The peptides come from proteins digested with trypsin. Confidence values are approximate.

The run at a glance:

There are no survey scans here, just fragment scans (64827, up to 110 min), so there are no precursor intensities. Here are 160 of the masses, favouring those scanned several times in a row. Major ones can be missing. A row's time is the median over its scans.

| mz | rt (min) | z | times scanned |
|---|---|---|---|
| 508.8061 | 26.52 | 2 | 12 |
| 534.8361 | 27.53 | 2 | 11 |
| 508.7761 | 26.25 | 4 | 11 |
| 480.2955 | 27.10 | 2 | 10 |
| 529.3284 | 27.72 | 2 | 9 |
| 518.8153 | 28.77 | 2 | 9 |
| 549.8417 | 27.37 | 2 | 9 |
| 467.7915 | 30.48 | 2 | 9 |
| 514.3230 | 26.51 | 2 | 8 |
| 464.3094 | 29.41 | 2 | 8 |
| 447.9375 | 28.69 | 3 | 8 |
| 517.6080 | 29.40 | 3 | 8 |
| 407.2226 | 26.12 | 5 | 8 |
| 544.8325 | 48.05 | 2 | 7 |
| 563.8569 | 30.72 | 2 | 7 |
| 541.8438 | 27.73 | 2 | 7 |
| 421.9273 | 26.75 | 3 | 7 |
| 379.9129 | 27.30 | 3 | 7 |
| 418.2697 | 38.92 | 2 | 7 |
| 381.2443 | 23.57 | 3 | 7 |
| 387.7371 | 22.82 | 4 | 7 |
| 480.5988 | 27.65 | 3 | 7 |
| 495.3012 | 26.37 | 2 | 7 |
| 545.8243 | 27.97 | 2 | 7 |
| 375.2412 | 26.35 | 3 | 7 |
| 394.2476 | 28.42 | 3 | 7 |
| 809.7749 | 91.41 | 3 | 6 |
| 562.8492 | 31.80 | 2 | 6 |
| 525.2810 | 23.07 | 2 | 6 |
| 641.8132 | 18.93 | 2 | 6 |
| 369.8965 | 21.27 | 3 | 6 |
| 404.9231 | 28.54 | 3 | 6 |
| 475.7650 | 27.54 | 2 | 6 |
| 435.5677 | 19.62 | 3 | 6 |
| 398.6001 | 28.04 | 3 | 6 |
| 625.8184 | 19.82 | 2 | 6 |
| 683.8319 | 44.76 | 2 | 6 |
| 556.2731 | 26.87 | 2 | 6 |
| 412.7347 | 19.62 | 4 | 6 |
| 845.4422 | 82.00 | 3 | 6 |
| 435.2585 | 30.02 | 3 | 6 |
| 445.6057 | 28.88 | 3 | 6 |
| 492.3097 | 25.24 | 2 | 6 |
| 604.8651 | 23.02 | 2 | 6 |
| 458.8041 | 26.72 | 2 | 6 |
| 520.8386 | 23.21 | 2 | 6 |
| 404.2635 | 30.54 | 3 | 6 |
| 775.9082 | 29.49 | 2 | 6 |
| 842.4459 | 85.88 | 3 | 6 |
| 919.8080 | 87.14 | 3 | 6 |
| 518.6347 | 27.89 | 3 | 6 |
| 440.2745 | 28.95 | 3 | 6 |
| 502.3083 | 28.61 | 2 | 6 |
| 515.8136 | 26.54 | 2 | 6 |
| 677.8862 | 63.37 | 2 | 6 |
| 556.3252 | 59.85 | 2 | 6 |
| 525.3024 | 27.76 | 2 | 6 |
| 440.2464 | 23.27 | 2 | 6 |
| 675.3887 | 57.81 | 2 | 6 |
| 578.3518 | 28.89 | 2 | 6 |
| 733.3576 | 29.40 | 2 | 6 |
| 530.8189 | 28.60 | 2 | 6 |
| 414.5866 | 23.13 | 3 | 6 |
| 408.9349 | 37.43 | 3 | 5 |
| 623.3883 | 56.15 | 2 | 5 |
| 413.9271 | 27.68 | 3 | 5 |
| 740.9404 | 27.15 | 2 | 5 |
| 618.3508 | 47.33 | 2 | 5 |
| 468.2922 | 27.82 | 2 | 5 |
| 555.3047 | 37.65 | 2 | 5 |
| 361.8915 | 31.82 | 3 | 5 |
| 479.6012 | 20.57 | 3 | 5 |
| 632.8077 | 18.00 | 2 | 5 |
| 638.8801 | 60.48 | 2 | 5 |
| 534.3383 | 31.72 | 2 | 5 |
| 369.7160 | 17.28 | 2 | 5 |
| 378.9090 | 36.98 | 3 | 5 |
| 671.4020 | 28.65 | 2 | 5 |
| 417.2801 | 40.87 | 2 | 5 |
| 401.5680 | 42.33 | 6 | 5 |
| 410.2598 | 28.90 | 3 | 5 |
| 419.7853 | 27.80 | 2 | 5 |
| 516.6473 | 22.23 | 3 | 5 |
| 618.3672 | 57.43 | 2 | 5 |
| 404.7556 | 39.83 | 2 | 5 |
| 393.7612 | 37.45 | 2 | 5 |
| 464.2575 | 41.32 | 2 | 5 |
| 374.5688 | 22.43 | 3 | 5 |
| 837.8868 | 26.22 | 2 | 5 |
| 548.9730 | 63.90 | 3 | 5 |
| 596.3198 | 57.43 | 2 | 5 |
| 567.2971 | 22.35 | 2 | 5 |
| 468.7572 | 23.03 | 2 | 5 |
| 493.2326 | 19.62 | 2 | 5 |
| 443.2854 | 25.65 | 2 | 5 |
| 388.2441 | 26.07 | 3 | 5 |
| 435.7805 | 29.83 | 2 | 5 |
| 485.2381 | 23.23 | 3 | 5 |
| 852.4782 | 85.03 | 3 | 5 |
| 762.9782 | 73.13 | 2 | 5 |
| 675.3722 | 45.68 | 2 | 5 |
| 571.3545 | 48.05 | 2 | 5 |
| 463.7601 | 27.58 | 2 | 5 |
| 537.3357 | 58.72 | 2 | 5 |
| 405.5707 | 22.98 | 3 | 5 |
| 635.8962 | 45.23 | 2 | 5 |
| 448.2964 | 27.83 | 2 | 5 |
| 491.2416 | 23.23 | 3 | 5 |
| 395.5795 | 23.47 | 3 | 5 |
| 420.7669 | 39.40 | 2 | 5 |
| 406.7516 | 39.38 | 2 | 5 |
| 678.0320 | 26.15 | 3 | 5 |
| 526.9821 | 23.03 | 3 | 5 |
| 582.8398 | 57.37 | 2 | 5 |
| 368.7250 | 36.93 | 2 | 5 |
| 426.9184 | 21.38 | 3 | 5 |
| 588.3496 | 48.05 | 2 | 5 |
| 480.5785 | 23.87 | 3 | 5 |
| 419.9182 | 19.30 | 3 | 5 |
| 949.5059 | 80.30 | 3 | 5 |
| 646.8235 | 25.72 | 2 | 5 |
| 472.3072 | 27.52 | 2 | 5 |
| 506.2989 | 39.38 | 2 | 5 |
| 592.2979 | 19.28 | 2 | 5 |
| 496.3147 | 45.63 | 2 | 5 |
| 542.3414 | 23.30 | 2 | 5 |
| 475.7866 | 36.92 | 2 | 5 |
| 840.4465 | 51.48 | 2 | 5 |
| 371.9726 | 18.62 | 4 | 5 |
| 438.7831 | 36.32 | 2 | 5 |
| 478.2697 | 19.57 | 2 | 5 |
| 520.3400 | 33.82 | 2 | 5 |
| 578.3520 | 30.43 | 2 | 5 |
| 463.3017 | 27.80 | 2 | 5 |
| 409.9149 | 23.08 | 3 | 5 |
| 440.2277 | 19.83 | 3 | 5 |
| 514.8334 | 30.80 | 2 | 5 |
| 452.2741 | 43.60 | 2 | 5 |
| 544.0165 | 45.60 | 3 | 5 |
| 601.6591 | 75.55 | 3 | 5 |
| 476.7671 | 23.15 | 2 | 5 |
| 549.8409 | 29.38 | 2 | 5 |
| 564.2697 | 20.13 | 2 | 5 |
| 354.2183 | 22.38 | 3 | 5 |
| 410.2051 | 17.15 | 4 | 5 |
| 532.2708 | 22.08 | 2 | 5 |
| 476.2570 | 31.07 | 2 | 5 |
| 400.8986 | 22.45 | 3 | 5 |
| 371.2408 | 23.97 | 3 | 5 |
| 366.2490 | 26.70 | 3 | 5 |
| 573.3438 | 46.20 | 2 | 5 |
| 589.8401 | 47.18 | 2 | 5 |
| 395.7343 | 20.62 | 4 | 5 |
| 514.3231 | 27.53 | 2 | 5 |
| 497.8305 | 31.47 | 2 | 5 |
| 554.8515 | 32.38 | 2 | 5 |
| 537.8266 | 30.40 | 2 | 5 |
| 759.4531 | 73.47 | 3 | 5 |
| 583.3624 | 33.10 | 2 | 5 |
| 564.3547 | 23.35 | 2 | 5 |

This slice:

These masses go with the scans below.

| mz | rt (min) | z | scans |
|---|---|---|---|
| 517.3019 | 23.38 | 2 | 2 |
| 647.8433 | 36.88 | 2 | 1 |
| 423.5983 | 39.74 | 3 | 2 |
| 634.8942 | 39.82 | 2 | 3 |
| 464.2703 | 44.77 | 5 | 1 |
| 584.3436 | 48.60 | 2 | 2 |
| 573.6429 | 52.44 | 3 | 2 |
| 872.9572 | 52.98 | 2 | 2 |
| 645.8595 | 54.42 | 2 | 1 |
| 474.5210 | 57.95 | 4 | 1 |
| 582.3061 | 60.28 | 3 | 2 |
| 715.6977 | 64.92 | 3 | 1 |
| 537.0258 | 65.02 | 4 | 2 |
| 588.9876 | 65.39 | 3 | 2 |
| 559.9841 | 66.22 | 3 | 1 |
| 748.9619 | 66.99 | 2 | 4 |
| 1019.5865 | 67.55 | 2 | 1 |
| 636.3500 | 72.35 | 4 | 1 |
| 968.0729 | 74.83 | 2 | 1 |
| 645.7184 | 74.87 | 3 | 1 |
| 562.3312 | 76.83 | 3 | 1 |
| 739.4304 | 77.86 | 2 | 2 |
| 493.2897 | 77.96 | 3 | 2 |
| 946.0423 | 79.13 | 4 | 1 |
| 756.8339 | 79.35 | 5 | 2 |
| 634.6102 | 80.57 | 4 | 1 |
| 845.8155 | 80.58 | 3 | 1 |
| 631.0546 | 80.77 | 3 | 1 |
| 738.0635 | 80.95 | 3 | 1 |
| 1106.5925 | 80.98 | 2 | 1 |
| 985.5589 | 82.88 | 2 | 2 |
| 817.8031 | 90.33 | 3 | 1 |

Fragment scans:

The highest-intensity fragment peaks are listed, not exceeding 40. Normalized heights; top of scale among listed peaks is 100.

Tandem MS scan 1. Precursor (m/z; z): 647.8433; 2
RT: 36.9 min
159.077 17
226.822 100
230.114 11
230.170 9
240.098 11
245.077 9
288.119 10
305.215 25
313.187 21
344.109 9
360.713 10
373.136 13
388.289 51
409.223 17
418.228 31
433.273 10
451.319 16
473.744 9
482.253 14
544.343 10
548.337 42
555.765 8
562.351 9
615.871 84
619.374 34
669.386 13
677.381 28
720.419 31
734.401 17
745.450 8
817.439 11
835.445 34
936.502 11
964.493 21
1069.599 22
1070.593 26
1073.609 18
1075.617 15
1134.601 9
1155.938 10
Fragment ions: 159.077 is b2 | 288.119 is b3 | 305.215 is whole tag | 313.187 is y3-18 | 360.713 is b4^2 | 373.136 is internal-DEQ | 409.223 is b5-18^2 | 418.228 is b5^2 | 473.744 is b6-18^2 | 619.374 is internal-GEK[+304.2071] | 677.381 is internal-EK[+304.2071]D | 720.419 is b4 | 734.401 is internal-GEK[+304.2071]D | 817.439 is b5-18 | 835.445 is b5 | 936.502 is a6 | 964.493 is b6
Rank 1: TGEK[+304.2071]DEQAL
Posterior probability: 0.98

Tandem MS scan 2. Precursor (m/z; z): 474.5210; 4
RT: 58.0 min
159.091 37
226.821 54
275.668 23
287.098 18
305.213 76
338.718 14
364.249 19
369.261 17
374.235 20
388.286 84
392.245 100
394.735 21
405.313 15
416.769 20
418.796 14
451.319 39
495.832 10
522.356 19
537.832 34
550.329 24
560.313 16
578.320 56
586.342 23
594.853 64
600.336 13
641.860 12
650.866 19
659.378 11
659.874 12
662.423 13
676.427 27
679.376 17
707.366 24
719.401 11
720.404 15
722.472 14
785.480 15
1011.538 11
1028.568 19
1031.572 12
Fragment ions: 159.091 is Imm-W | 305.213 is whole tag | 338.718 is y3^2 | 364.249 is a1 | 392.245 is b1 | 416.769 is y4^2 | 451.319 is y1 | 537.832 is y6^2 | 550.329 is a2 | 560.313 is b2-18 | 578.320 is b2 | 586.342 is y7-17^2 | 594.853 is y7^2 | 650.866 is y8-17^2 | 659.378 is y8^2 | 659.874 is y8^2+i | 676.427 is y3 | 679.376 is a3 | 707.366 is b3
Rank 1: [+304.2071]-SWENELRPQK[+304.2071]
Posterior probability: 0.99

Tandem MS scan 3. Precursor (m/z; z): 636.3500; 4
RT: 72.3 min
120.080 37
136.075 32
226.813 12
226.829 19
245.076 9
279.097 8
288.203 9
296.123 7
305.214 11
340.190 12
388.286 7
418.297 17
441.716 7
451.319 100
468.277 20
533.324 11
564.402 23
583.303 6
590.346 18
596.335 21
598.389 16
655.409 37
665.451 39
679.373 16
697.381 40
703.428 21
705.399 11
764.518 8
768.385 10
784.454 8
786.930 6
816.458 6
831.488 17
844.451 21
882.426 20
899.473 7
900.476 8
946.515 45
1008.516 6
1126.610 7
Fragment ions: none made
Rank 1: unknown
Several fragments fit a peptide of similar m/z: [+304.2071]-YQTFYDEGFK[+304.2071], 3+, precursor 636.00. Ions: 451.319 is y1 | 596.335 is b2 | 598.389 is y2 | 655.409 is y3 | 697.381 is b3 | 784.454 is y4 | 844.451 is b4 | 899.473 is y5

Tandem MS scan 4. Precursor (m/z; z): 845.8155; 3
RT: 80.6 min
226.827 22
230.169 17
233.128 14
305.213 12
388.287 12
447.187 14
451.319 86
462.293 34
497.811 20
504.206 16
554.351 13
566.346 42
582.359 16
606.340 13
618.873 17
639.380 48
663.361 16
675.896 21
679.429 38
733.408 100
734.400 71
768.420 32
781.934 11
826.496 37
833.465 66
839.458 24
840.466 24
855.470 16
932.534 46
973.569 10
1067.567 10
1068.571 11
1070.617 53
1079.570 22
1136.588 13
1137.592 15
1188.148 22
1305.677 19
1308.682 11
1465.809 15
Fragment ions: 305.213 is whole tag | 451.319 is y1 | 462.293 is b3^2 | 497.811 is b4^2 | 554.351 is b5^2 | 566.346 is y2 | 618.873 is b6^2 | 675.896 is b7^2 | 679.429 is y3 | 733.408 is b8^2 | 781.934 is b9^2 | 826.496 is y4 | 855.470 is b10^2 | 973.569 is y5 | 1070.617 is y6 | 1465.809 is b8
Rank 1: [+304.2071]-AK[+304.2071]DALENDPFFLDK[+304.2071]
Posterior probability: 0.99
Looks chimeric with: [+304.2071]-DSVGAVVM[+15.9949]GPYADLAEGMK[+304.2071], 3+, precursor 845.44. Ions: 582.359 is y2 | 606.340 is b3 | 639.380 is y3 | 663.361 is b4 | 734.400 is b5 | 768.420 is y4 | 833.465 is b6 | 839.458 is y5 | 932.534 is b7 | 1067.567 is y7 | 1079.570 is b8 | 1136.588 is b9

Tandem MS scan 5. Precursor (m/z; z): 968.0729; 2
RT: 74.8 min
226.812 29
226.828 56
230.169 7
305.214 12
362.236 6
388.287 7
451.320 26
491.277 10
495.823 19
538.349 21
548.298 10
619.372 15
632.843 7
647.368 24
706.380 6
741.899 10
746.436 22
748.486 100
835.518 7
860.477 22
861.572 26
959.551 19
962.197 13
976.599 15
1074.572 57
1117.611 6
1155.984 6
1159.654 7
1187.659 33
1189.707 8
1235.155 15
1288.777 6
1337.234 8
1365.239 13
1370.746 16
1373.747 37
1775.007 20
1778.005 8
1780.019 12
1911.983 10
Fragment ions: 305.214 is whole tag | 362.236 is b1 | 451.320 is y1 | 491.277 is b2 | 538.349 is y2 | 548.298 is b3 | 619.372 is a4 | 647.368 is b4 | 746.436 is b5 | 748.486 is y4 | 860.477 is b6 | 861.572 is y5 | 959.551 is b7 | 976.599 is y6 | 1074.572 is b8 | 1187.659 is b9 | 1189.707 is y8 | 1288.777 is y9
Rank 1: [+304.2071]-GEGVVNVDIPLSK[+304.2071]
Posterior probability: 0.99

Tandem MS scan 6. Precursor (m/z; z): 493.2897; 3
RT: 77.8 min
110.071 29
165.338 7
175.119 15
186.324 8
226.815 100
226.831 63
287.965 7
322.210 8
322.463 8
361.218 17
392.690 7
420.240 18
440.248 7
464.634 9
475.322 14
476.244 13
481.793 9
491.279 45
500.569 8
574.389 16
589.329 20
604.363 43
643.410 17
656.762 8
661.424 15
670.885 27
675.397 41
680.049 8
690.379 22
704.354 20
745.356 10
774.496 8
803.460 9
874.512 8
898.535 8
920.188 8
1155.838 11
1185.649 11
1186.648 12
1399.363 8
Fragment ions: 175.119 is y1 | 361.218 is y3 | 420.240 is b1 | 476.244 is y4 | 491.279 is b2 | 589.329 is y5 | 604.363 is b3 | 675.397 is b4 | 690.379 is y6 | 803.460 is y7 | 1186.648 is b9-18
Rank 1: [+304.2071]-DALALTLDSVR
Posterior probability: 0.99

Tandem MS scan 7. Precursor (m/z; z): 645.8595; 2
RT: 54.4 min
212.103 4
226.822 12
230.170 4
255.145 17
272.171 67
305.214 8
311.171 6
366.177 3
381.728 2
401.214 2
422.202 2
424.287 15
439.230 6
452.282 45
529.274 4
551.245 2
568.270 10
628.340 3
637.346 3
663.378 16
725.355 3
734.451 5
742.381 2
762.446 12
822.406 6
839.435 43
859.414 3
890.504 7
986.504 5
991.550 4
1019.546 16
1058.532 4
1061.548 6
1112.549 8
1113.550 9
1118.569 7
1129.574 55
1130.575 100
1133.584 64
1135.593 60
Fragment ions: 212.103 is internal-PN | 255.145 is y2-17 | 272.171 is y2 | 305.214 is whole tag | 311.171 is internal-PNV | 401.214 is y3 | 424.287 is a1 | 439.230 is internal-PNVQ | 452.282 is b1 | 529.274 is y4 | 568.270 is internal-PNVQE | 628.340 is y5 | 637.346 is precursor-17^2 | 663.378 is b3 | 725.355 is y6-17 | 734.451 is a4 | 742.381 is y6 | 762.446 is b4 | 822.406 is y7-17 | 839.435 is y7 | 890.504 is b5 | 991.550 is a6 | 1019.546 is b6
Rank 1: [+304.2071]-FPNVQEPR
Posterior probability: 0.99

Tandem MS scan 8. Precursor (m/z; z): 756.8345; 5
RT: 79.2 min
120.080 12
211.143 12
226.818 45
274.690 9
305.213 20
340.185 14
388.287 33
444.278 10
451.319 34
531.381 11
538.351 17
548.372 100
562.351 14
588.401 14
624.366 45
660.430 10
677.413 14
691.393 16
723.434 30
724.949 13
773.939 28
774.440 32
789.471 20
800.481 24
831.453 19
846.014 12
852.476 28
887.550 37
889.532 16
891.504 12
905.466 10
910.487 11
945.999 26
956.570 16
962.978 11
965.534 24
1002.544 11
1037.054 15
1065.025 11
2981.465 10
Fragment ions: 120.080 is Imm-F | 211.143 is internal-PL | 274.690 is y2^2 | 305.213 is whole tag | 340.185 is internal-PLE | 444.278 is y5^2 | 451.319 is y1 | 548.372 is y2 | 562.351 is internal-EK[+304.2071] | 624.366 is b3 | 660.430 is y6^2 | 677.413 is y3 | 691.393 is internal-EEK[+304.2071] | 723.434 is b4 | 724.949 is y7^2 | 773.939 is b8^2 | 774.440 is b8^2+i | 789.471 is y8^2 | 846.014 is y9^2 | 852.476 is b5 | 887.550 is y5 | 889.532 is y10^2 | 1037.054 is b14-17^2
Rank 1: [+304.2071]-YGVVEFDK[+304.2071]NGTAISLEEK[+304.2071]PLEPK[+304.2071]
Posterior probability: 0.99

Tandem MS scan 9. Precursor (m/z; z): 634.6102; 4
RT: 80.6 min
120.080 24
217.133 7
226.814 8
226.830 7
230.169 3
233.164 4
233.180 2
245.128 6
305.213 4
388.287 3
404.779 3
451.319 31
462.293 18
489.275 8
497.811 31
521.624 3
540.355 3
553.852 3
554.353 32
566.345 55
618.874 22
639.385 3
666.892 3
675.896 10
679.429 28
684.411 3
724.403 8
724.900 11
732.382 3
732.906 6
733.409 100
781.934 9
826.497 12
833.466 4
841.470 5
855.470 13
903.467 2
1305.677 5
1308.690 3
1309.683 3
Same neutral mass as scan 4, in a different charge state and at about the same time. Shared peaks include that scan's b7^2, b8^2, b9^2, b10^2, y1, y2, y3 and y4.
Fragment ions: 120.080 is Imm-F | 217.133 is internal-PF-28 | 245.128 is internal-PF | 305.213 is whole tag | 404.779 is b2^2 | 451.319 is y1 | 462.293 is b3^2 | 497.811 is b4^2 | 554.353 is b5^2 | 566.345 is y2 | 618.874 is b6^2 | 666.892 is b7-18^2 | 675.896 is b7^2 | 679.429 is y3 | 724.403 is b8-18^2 | 724.900 is b8-17^2 | 733.409 is b8^2 | 781.934 is b9^2 | 826.497 is y4 | 855.470 is b10^2
Rank 1: [+304.2071]-AK[+304.2071]DALENDPFFLDK[+304.2071]
Posterior probability: 0.99

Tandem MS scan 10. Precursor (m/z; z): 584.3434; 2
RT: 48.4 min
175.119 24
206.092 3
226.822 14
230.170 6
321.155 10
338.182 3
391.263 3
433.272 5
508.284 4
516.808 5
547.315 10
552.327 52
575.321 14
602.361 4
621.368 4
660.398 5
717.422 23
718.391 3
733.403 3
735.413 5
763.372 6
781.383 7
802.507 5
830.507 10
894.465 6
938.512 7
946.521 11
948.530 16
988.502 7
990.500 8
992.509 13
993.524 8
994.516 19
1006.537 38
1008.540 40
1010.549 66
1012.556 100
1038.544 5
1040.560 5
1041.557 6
Fragment ions: 175.119 is y1 | 321.155 is y2-17 | 338.182 is y2 | 433.272 is b1 | 508.284 is y4 | 547.315 is b2 | 621.368 is y5 | 660.398 is b3 | 717.422 is b4 | 718.391 is y6-17 | 735.413 is y6 | 802.507 is a5 | 830.507 is b5
Rank 1: [+304.2071]-QNLGIYR
Posterior probability: 0.99

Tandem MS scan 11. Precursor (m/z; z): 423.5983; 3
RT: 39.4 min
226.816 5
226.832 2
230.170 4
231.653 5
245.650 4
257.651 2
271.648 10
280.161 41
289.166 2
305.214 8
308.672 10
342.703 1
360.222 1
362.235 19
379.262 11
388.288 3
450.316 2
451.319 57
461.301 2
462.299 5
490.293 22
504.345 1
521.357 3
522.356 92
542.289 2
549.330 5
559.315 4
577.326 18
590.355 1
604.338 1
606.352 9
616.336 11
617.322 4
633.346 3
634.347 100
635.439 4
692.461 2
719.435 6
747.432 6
Fragment ions: 305.214 is whole tag | 362.235 is b1 | 451.319 is y1 | 462.299 is a2 | 490.293 is b2 | 504.345 is y2-18 | 522.356 is y2 | 549.330 is a3 | 559.315 is b3-18 | 577.326 is b3 | 606.352 is a4 | 616.336 is b4-18 | 617.322 is b4-17 | 634.347 is b4 | 635.439 is y3 | 692.461 is y4 | 719.435 is a5 | 747.432 is b5
Rank 1: [+304.2071]-GQSGIAK[+304.2071]
Posterior probability: 0.99

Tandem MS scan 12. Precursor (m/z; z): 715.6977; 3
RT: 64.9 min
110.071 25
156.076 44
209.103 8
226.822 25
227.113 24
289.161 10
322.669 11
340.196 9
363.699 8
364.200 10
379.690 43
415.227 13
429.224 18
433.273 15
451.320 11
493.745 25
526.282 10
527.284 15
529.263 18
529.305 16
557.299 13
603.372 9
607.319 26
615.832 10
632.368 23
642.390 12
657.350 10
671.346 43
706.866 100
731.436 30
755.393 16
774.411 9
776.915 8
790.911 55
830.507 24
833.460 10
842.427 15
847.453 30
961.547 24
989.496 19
Fragment ions: 110.071 is Imm-H | 322.669 is b3^2 | 379.690 is b4^2 | 429.224 is b5^2 | 493.745 is b6^2 | 529.263 is b7^2 | 529.305 is b2 | 755.393 is y6 | 842.427 is y7 | 989.496 is y8
Rank 1: [+304.2071]-HSDNVEAVFSMAQIHR
Posterior probability: 0.99

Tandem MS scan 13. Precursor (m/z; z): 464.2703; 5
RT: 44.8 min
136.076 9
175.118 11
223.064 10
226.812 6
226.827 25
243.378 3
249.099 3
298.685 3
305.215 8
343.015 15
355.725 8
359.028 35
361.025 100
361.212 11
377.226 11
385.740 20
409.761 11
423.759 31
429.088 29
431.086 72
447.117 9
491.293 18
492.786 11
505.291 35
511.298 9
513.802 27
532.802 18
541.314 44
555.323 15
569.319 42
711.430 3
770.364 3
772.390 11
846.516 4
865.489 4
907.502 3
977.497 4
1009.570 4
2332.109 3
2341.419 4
Fragment ions: 136.076 is Imm-Y | 175.118 is y1 | 305.215 is whole tag | 361.212 is y9^3 | 377.226 is y6-17^2 | 385.740 is y6^2 | 423.759 is b6^2 | 492.786 is y8^2 | 505.291 is b7^2 | 532.802 is y9-17^2 | 541.314 is y9^2 | 569.319 is b8^2 | 846.516 is b6 | 1009.570 is b7
Rank 1: [+304.2071]-RVGGATYQVPVDVRPSRR
Posterior probability: 0.90

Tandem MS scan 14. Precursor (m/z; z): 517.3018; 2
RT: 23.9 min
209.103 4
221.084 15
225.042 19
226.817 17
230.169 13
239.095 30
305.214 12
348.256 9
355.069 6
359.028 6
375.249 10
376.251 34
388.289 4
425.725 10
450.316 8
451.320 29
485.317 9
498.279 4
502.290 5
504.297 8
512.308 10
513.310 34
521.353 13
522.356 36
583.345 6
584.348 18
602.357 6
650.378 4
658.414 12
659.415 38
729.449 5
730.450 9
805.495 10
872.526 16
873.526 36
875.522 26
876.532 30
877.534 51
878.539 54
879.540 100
Fragment ions: none made
Rank 1: none found

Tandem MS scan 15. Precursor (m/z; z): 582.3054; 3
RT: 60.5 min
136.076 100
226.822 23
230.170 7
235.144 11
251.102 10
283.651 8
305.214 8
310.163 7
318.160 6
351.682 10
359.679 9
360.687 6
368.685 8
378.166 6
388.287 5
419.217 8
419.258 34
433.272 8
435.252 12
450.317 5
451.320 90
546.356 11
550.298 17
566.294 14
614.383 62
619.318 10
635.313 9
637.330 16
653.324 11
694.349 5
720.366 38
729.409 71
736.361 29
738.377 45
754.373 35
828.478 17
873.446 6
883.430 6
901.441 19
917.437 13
Fragment ions: 136.076 is Imm-Y | 305.214 is whole tag | 378.166 is internal-YVD | 419.258 is b1 | 451.320 is y1 | 566.294 is b2 | 614.383 is y2 | 635.313 is b3-18 | 653.324 is b3 | 729.409 is y3 | 736.361 is b4-18 | 754.373 is b4 | 828.478 is y4 | 917.437 is b5
Rank 1: [+304.2071]-NM[+15.9949]STYVDYK[+304.2071]
Posterior probability: 0.99

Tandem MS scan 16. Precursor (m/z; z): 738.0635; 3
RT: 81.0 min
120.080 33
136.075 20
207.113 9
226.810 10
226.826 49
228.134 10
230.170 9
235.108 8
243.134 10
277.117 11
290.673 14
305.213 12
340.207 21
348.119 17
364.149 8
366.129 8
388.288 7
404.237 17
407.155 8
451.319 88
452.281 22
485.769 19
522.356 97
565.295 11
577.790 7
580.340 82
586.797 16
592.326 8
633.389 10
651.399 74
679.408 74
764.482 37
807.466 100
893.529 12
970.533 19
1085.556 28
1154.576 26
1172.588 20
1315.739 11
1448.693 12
Fragment ions: 120.080 is Imm-F | 136.075 is Imm-Y | 207.113 is internal-SF-28 | 228.134 is internal-QV | 235.108 is internal-SF | 243.134 is internal-EL | 277.117 is internal-FE | 305.213 is whole tag | 348.119 is internal-YDS-18 | 364.149 is internal-SFE | 366.129 is internal-YDS | 407.155 is internal-QYD | 451.319 is y1 | 452.281 is b1 | 522.356 is y2 | 580.340 is b2 | 633.389 is y3-18 | 651.399 is y3 | 679.408 is b3 | 764.482 is y4 | 807.466 is b4 | 893.529 is y5 | 970.533 is b5 | 1085.556 is b6 | 1154.576 is b7-18 | 1172.588 is b7 | 1448.693 is b9
Rank 1: [+304.2071]-FQVQYDSFELEAK[+304.2071]
Posterior probability: 0.99

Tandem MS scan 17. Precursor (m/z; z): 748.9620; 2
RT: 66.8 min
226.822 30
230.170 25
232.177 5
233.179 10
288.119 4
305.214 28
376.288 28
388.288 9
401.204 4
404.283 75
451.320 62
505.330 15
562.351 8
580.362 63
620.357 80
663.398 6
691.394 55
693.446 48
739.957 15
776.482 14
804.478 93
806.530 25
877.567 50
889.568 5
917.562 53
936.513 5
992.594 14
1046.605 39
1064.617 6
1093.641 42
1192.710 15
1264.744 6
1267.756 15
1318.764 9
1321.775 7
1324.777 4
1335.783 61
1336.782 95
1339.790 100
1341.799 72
Fragment ions: 288.119 is internal-TDA | 305.214 is whole tag | 376.288 is a1 | 401.204 is internal-TDAL | 404.283 is b1 | 451.320 is y1 | 505.330 is b2 | 562.351 is y2-18 | 580.362 is y2 | 620.357 is b3 | 663.398 is a4 | 691.394 is b4 | 693.446 is y3 | 739.957 is precursor-18^2 | 776.482 is a5 | 804.478 is b5 | 806.530 is y4 | 877.567 is y5 | 889.568 is a6 | 917.562 is b6 | 992.594 is y6 | 1046.605 is b7 | 1093.641 is y7
Rank 1: [+304.2071]-VTDALIEK[+304.2071]
Posterior probability: 0.99

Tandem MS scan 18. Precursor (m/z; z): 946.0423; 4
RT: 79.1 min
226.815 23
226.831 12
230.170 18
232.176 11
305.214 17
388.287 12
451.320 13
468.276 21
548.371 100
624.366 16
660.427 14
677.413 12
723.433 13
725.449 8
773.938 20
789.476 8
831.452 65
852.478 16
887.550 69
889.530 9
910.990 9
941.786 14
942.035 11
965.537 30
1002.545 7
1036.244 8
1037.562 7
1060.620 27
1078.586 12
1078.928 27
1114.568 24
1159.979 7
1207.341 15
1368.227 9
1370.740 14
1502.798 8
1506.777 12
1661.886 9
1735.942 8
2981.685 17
Relative to scan 8, this peptide measures about 1.00 Da heavier. The peaks in common include scan 8's b8^2, y1, y2, y3, y5, y6^2, y8^2 and y10^2.
Fragment ions: 305.214 is whole tag | 451.320 is y1 | 468.276 is b1 | 548.371 is y2 | 624.366 is b3 | 660.427 is y6^2 | 677.413 is y3 | 723.433 is b4 | 773.938 is b8^2 | 789.476 is y8^2 | 831.452 is b9^2 | 852.478 is b5 | 887.550 is y5 | 889.530 is y10^2 | 941.786 is precursor-17^4 | 942.035 is precursor-17^4+i | 965.537 is b18^3 | 1002.545 is b13^2 | 1060.620 is y14^2 | 1078.586 is b21^3 | 1078.928 is b21^3+i | 1114.568 is b7 | 1661.886 is b9
Rank 1: [+304.2071]-YGVVEFDK[+304.2071]N[+0.9840]GTAISLEEK[+304.2071]PLEPK[+304.2071]
Posterior probability: 0.99

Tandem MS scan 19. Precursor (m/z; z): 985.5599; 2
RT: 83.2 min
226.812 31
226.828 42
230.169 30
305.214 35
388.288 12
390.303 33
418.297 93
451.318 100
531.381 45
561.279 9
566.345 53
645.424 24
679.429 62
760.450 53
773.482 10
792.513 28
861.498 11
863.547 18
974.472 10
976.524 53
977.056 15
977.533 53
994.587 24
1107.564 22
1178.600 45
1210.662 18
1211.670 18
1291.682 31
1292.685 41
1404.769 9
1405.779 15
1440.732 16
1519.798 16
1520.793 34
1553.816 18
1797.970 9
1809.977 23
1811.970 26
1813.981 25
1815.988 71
Fragment ions: 305.214 is whole tag | 390.303 is a1 | 418.297 is b1 | 451.318 is y1 | 531.381 is b2 | 566.345 is y2 | 645.424 is b3 | 679.429 is y3 | 760.450 is b4 | 792.513 is y4 | 861.498 is b5 | 863.547 is y5 | 976.524 is b6 | 977.533 is b6+i | 994.587 is y6 | 1107.564 is b7 | 1178.600 is b8 | 1210.662 is y8 | 1211.670 is y8+i | 1291.682 is b9 | 1292.685 is b9+i | 1404.769 is b10 | 1519.798 is b11
Rank 1: [+304.2071]-LLNDTDMAIIDK[+304.2071]
Posterior probability: 0.99

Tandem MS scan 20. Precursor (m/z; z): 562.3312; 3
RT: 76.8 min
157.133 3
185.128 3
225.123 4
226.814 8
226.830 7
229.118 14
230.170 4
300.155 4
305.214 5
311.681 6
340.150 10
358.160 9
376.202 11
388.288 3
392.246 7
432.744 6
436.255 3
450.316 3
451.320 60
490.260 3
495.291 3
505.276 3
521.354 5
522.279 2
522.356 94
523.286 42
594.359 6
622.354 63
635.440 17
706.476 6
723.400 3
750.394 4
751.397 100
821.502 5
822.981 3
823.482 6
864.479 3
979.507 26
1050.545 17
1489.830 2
Fragment ions: 157.133 is internal-AL-28 | 185.128 is internal-AL | 229.118 is internal-VE | 300.155 is internal-LDA | 305.214 is whole tag | 340.150 is internal-ELD-18 | 358.160 is internal-ELD | 392.246 is b1 | 451.320 is y1 | 495.291 is a2 | 505.276 is b2-18 | 522.356 is y2 | 523.286 is b2 | 594.359 is a3 | 622.354 is b3 | 635.440 is y3 | 706.476 is y4 | 723.400 is a4 | 751.397 is b4 | 821.502 is y5 | 864.479 is b5 | 979.507 is b6 | 1050.545 is b7
Rank 1: [+304.2071]-SMVELDALAK[+304.2071]
Posterior probability: 0.99

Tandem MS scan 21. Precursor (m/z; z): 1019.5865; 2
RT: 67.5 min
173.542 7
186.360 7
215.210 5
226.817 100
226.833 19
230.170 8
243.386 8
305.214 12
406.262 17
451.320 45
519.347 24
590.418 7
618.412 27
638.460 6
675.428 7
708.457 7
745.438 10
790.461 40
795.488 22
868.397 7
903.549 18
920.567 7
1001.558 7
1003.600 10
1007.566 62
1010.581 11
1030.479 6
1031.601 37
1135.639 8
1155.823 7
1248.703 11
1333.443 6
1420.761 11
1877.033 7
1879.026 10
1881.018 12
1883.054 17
Fragment ions: 305.214 is whole tag | 406.262 is b1 | 451.320 is y1 | 519.347 is b2 | 590.418 is a3 | 618.412 is b3 | 675.428 is b4 | 708.457 is y4 | 790.461 is b5 | 795.488 is y5 | 903.549 is b6 | 1007.566 is y7 | 1010.581 is precursor-18^2 | 1031.601 is b7 | 1135.639 is y8 | 1248.703 is y9 | 1420.761 is y11
Rank 1: [+304.2071]-TLVGDLQPDSGTVK[+304.2071]
Posterior probability: 0.99

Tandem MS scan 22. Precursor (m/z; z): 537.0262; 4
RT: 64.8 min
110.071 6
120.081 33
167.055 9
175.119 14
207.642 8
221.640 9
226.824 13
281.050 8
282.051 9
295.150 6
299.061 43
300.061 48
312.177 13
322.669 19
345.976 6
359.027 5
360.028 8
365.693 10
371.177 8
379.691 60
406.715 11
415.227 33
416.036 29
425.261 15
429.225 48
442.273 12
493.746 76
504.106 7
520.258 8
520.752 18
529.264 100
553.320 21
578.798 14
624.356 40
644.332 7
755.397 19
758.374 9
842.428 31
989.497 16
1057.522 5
Same neutral mass as scan 12, in a different charge state and at about the same time. The peaks in common include that scan's b3^2, b4^2, b5^2, b6^2, b7^2, y6, y7 and y8.
Fragment ions: 110.071 is Imm-H | 120.081 is Imm-F | 175.119 is y1 | 221.640 is b1^2 | 295.150 is y2-17 | 312.177 is y2 | 322.669 is b3^2 | 371.177 is b4-17^2 | 379.691 is b4^2 | 425.261 is y3 | 429.225 is b5^2 | 442.273 is b1 | 493.746 is b6^2 | 520.258 is b7-18^2 | 520.752 is b7-17^2 | 529.264 is b7^2 | 553.320 is y4 | 578.798 is b8^2 | 624.356 is y5 | 644.332 is b3 | 755.397 is y6 | 758.374 is b4 | 842.428 is y7 | 989.497 is y8 | 1057.522 is b7
Rank 1: [+304.2071]-HSDNVEAVFSMAQIHR
Posterior probability: 0.99

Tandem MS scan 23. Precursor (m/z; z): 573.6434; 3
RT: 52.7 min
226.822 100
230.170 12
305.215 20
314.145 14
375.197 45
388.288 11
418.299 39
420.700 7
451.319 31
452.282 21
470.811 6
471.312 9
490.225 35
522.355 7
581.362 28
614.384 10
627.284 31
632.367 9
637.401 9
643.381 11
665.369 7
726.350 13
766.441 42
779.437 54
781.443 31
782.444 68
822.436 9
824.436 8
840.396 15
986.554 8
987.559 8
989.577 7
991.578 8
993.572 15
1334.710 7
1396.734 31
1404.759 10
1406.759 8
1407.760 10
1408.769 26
Fragment ions: 305.215 is whole tag | 314.145 is y5^2 | 375.197 is y3 | 418.299 is b1 | 420.700 is y7^2 | 490.225 is y4 | 581.362 is b2 | 627.284 is y5 | 726.350 is y6 | 766.441 is b4 | 840.396 is y7 | 993.572 is b6
Rank 1: [+304.2071]-LYQGINVHN[+0.9840]AER
Posterior probability: 0.99

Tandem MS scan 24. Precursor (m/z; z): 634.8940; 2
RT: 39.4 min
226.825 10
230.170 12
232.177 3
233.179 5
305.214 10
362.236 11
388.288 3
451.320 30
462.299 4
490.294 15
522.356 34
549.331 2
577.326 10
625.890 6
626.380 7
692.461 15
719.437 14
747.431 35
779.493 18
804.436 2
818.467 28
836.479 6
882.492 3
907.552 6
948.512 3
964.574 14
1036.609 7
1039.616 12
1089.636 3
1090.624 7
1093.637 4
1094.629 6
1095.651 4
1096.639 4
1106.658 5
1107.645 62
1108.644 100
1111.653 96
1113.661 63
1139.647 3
Same neutral mass as scan 11, at another charge and at about the same time. Recurring here: scan 11's b1, b2, b3, b5, y1, y2 and y4.
Fragment ions: 305.214 is whole tag | 362.236 is b1 | 451.320 is y1 | 462.299 is a2 | 490.294 is b2 | 522.356 is y2 | 549.331 is a3 | 577.326 is b3 | 625.890 is precursor-18^2 | 626.380 is precursor-17^2 | 692.461 is y4 | 719.437 is a5 | 747.431 is b5 | 779.493 is y5 | 818.467 is b6 | 907.552 is y6
Rank 1: [+304.2071]-GQSGIAK[+304.2071]
Posterior probability: 0.98

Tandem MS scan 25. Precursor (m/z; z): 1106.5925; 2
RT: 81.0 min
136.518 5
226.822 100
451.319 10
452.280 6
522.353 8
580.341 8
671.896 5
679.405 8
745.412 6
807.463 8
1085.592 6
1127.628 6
Same neutral mass as scan 16, at another charge and at about the same time. Recurring here: that scan's b1, b2, b3, b4, y1 and y2.
Fragment ions: 451.319 is y1 | 452.280 is b1 | 522.353 is y2 | 580.341 is b2 | 679.405 is b3 | 807.463 is b4 | 1127.628 is y7
Rank 1: [+304.2071]-FQVQYDSFELEAK[+304.2071]
Posterior probability: 0.99

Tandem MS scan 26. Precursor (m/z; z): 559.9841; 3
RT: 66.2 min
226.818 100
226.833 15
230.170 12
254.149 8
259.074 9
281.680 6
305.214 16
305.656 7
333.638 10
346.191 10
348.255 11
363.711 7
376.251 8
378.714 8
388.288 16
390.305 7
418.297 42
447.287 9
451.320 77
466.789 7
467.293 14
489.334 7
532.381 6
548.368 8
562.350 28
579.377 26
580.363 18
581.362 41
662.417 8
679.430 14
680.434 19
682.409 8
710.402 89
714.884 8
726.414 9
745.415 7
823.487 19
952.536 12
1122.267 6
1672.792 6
Fragment ions: 281.680 is y2-17^2 | 305.214 is whole tag | 363.711 is y3^2 | 390.305 is a1 | 418.297 is b1 | 451.320 is y1 | 562.350 is y2-17 | 579.377 is y2 | 581.362 is b2 | 662.417 is y3-64 | 682.409 is a3 | 710.402 is b3 | 726.414 is y3 | 823.487 is b4 | 952.536 is b5
Rank 1: [+304.2071]-LYELEM[+15.9949]QK[+304.2071]
Posterior probability: 0.99

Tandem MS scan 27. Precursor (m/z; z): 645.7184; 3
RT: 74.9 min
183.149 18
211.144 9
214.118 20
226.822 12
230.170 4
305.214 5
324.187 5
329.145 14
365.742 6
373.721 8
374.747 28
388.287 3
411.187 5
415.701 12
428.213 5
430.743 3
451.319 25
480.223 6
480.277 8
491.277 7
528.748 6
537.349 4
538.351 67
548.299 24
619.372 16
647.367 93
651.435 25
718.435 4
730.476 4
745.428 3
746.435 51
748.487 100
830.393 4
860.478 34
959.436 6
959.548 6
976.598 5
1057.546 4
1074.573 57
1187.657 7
The same neutral mass as scan 5, at another charge and at about the same time. Recurring here: that scan's b6, b7, b8, b9, y1, y2, y4 and y6.
Fragment ions: 183.149 is internal-IP-28 | 211.144 is internal-IP | 214.118 is internal-VN | 305.214 is whole tag | 329.145 is internal-NVD | 365.742 is y4-18^2 | 374.747 is y4^2 | 428.213 is internal-VNVD | 451.319 is y1 | 491.277 is b2 | 538.351 is y2 | 548.299 is b3 | 619.372 is a4 | 647.367 is b4 | 651.435 is y3 | 730.476 is y4-18 | 746.435 is b5 | 748.487 is y4 | 860.478 is b6 | 959.548 is b7 | 976.598 is y6 | 1057.546 is b8-17 | 1074.573 is b8 | 1187.657 is b9
Rank 1: [+304.2071]-GEGVVNVDIPLSK[+304.2071]
Posterior probability: 0.99

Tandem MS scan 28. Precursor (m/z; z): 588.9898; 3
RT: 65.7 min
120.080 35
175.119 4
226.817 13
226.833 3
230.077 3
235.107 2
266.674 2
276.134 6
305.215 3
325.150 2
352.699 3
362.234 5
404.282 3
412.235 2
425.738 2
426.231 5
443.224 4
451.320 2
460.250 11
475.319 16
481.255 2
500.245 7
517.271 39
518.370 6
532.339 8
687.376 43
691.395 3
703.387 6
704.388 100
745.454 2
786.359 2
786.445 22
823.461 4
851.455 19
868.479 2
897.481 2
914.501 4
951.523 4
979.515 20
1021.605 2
Fragment ions: 120.080 is Imm-F | 175.119 is y1 | 230.077 is internal-GGD | 276.134 is internal-FQ | 305.215 is whole tag | 362.234 is b1 | 443.224 is y4-17 | 460.250 is y4 | 475.319 is b2 | 500.245 is y5-17 | 517.271 is y5 | 532.339 is b3 | 687.376 is y7 | 704.388 is b5 | 786.445 is y8 | 823.461 is a6 | 851.455 is b6 | 897.481 is y9-17 | 914.501 is y9 | 951.523 is a7 | 979.515 is b7
Rank 1: [+304.2071]-GLGGDFQVVAGPSTR
Posterior probability: 0.99

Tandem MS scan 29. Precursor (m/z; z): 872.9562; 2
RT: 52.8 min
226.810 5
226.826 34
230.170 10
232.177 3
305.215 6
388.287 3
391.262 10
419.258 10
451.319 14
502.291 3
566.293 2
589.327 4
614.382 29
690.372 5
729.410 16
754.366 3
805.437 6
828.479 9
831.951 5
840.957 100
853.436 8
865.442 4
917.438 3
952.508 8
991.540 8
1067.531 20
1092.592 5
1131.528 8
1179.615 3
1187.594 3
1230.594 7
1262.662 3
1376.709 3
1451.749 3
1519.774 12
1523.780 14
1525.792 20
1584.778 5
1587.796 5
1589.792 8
The same neutral mass as scan 15, in a different charge state, but 8 min earlier. Shared peaks include that scan's b1, b2, b4, b5, y1, y2, y3 and y4.
Fragment ions: 305.215 is whole tag | 391.262 is a1 | 419.258 is b1 | 451.319 is y1 | 502.291 is b2-64 | 566.293 is b2 | 589.327 is b3-64 | 614.382 is y2 | 690.372 is b4-64 | 729.410 is y3 | 754.366 is b4 | 828.479 is y4 | 840.957 is precursor-64^2 | 853.436 is b5-64 | 917.438 is b5 | 952.508 is b6-64 | 991.540 is y5 | 1067.531 is b7-64 | 1092.592 is y6 | 1131.528 is b7 | 1179.615 is y7 | 1230.594 is b8-64 | 1262.662 is y8-64
Rank 1: [+304.2071]-NM[+15.9949]STYVDYK[+304.2071]
Posterior probability: 0.99

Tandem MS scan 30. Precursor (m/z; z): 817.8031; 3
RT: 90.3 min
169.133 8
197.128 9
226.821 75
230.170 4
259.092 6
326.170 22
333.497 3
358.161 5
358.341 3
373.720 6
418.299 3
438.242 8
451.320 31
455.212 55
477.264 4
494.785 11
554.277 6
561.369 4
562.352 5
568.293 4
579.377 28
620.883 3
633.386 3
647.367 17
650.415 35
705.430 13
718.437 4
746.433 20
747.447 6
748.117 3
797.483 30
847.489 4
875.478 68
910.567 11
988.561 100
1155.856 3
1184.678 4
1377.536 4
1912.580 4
Fragment ions: 169.133 is internal-PV-28 | 197.128 is internal-PV | 259.092 is internal-EE | 326.170 is internal-PVE | 358.161 is internal-VEE | 451.320 is y1 | 455.212 is internal-PVEE | 477.264 is b2 | 561.369 is y2-18 | 562.352 is a3 | 579.377 is y2 | 633.386 is y3-17 | 647.367 is b4 | 650.415 is y3 | 718.437 is a5 | 746.433 is b5 | 797.483 is y4 | 847.489 is a6 | 875.478 is b6 | 910.567 is y5 | 988.561 is b7 | 1184.678 is b9
Rank 1: [+304.2071]-GDLGVEIPVEEVIFAQK[+304.2071]
Posterior probability: 0.99

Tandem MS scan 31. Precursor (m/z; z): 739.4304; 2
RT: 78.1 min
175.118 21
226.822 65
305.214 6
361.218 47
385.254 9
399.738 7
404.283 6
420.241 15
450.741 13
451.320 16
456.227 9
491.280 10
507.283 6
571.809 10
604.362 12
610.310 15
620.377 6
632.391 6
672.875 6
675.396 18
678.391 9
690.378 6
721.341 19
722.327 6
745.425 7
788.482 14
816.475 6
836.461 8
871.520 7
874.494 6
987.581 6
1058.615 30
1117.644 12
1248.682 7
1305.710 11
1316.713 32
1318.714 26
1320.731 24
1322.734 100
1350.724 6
The same neutral mass as scan 6, at another charge and at about the same time. The peaks in common include that scan's b1, b2, b3, b4, y1, y3 and y6.
Fragment ions: 175.118 is y1 | 305.214 is whole tag | 361.218 is y3 | 420.241 is b1 | 491.280 is b2 | 604.362 is b3 | 675.396 is b4 | 690.378 is y6 | 788.482 is b5 | 871.520 is b6-18 | 874.494 is y8 | 987.581 is y9 | 1058.615 is y10 | 1117.644 is b8
Rank 1: [+304.2071]-DALALTLDSVR
Posterior probability: 0.99

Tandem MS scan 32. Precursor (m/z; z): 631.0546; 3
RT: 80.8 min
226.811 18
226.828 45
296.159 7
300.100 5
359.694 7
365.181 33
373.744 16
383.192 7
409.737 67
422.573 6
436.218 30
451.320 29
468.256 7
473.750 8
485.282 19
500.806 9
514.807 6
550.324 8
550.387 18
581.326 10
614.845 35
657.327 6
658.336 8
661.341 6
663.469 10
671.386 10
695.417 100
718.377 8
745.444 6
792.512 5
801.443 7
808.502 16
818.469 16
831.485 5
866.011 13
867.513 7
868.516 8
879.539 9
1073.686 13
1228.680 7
Fragment ions: 409.737 is b4^2 | 451.320 is y1 | 514.807 is b6^2 | 550.324 is b7^2 | 550.387 is y2 | 614.845 is b8^2 | 663.469 is y3 | 671.386 is b9^2 | 792.512 is y4 | 801.443 is b4-17 | 818.469 is b4 | 1073.686 is y7 | 1228.680 is b8
Rank 1: [+304.2071]-RLQ[+0.9840]DPLAELVK[+304.2071]
Posterior probability: 0.95

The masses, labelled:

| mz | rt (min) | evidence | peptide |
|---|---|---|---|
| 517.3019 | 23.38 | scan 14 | unassigned |
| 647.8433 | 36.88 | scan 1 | TGEK[+304.2071]DEQAL |
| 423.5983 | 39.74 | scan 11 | [+304.2071]-GQSGIAK[+304.2071] |
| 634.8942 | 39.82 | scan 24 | [+304.2071]-GQSGIAK[+304.2071] |
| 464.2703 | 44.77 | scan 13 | [+304.2071]-RVGGATYQVPVDVRPSRR |
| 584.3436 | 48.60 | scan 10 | [+304.2071]-QNLGIYR |
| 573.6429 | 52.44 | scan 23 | [+304.2071]-LYQGINVHN[+0.9840]AER |
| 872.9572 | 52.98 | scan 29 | [+304.2071]-NM[+15.9949]STYVDYK[+304.2071] |
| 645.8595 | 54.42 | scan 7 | [+304.2071]-FPNVQEPR |
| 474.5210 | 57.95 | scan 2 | [+304.2071]-SWENELRPQK[+304.2071] |
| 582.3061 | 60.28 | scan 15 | [+304.2071]-NM[+15.9949]STYVDYK[+304.2071] |
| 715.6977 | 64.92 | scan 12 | [+304.2071]-HSDNVEAVFSMAQIHR |
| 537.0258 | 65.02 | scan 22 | [+304.2071]-HSDNVEAVFSMAQIHR |
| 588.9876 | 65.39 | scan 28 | [+304.2071]-GLGGDFQVVAGPSTR |
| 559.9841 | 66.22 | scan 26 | [+304.2071]-LYELEM[+15.9949]QK[+304.2071] |
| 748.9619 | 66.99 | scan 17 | [+304.2071]-VTDALIEK[+304.2071] |
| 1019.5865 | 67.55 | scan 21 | [+304.2071]-TLVGDLQPDSGTVK[+304.2071] |
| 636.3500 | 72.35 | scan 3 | unassigned |
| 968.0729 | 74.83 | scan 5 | [+304.2071]-GEGVVNVDIPLSK[+304.2071] |
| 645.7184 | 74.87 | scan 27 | [+304.2071]-GEGVVNVDIPLSK[+304.2071] |
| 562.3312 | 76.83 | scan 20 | [+304.2071]-SMVELDALAK[+304.2071] |
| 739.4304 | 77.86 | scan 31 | [+304.2071]-DALALTLDSVR |
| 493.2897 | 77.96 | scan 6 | [+304.2071]-DALALTLDSVR |
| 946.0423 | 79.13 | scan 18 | [+304.2071]-YGVVEFDK[+304.2071]N[+0.9840]GTAISLEEK[+304.2071]PLEPK[+304.2071] |
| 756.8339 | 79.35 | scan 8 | [+304.2071]-YGVVEFDK[+304.2071]NGTAISLEEK[+304.2071]PLEPK[+304.2071] |
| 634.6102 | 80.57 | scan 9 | [+304.2071]-AK[+304.2071]DALENDPFFLDK[+304.2071] |
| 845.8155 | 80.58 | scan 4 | [+304.2071]-AK[+304.2071]DALENDPFFLDK[+304.2071] |
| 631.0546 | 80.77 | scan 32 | [+304.2071]-RLQ[+0.9840]DPLAELVK[+304.2071] |
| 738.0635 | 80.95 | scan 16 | [+304.2071]-FQVQYDSFELEAK[+304.2071] |
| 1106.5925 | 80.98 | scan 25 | [+304.2071]-FQVQYDSFELEAK[+304.2071] |
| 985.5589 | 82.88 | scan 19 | [+304.2071]-LLNDTDMAIIDK[+304.2071] |
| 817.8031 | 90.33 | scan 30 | [+304.2071]-GDLGVEIPVEEVIFAQK[+304.2071] |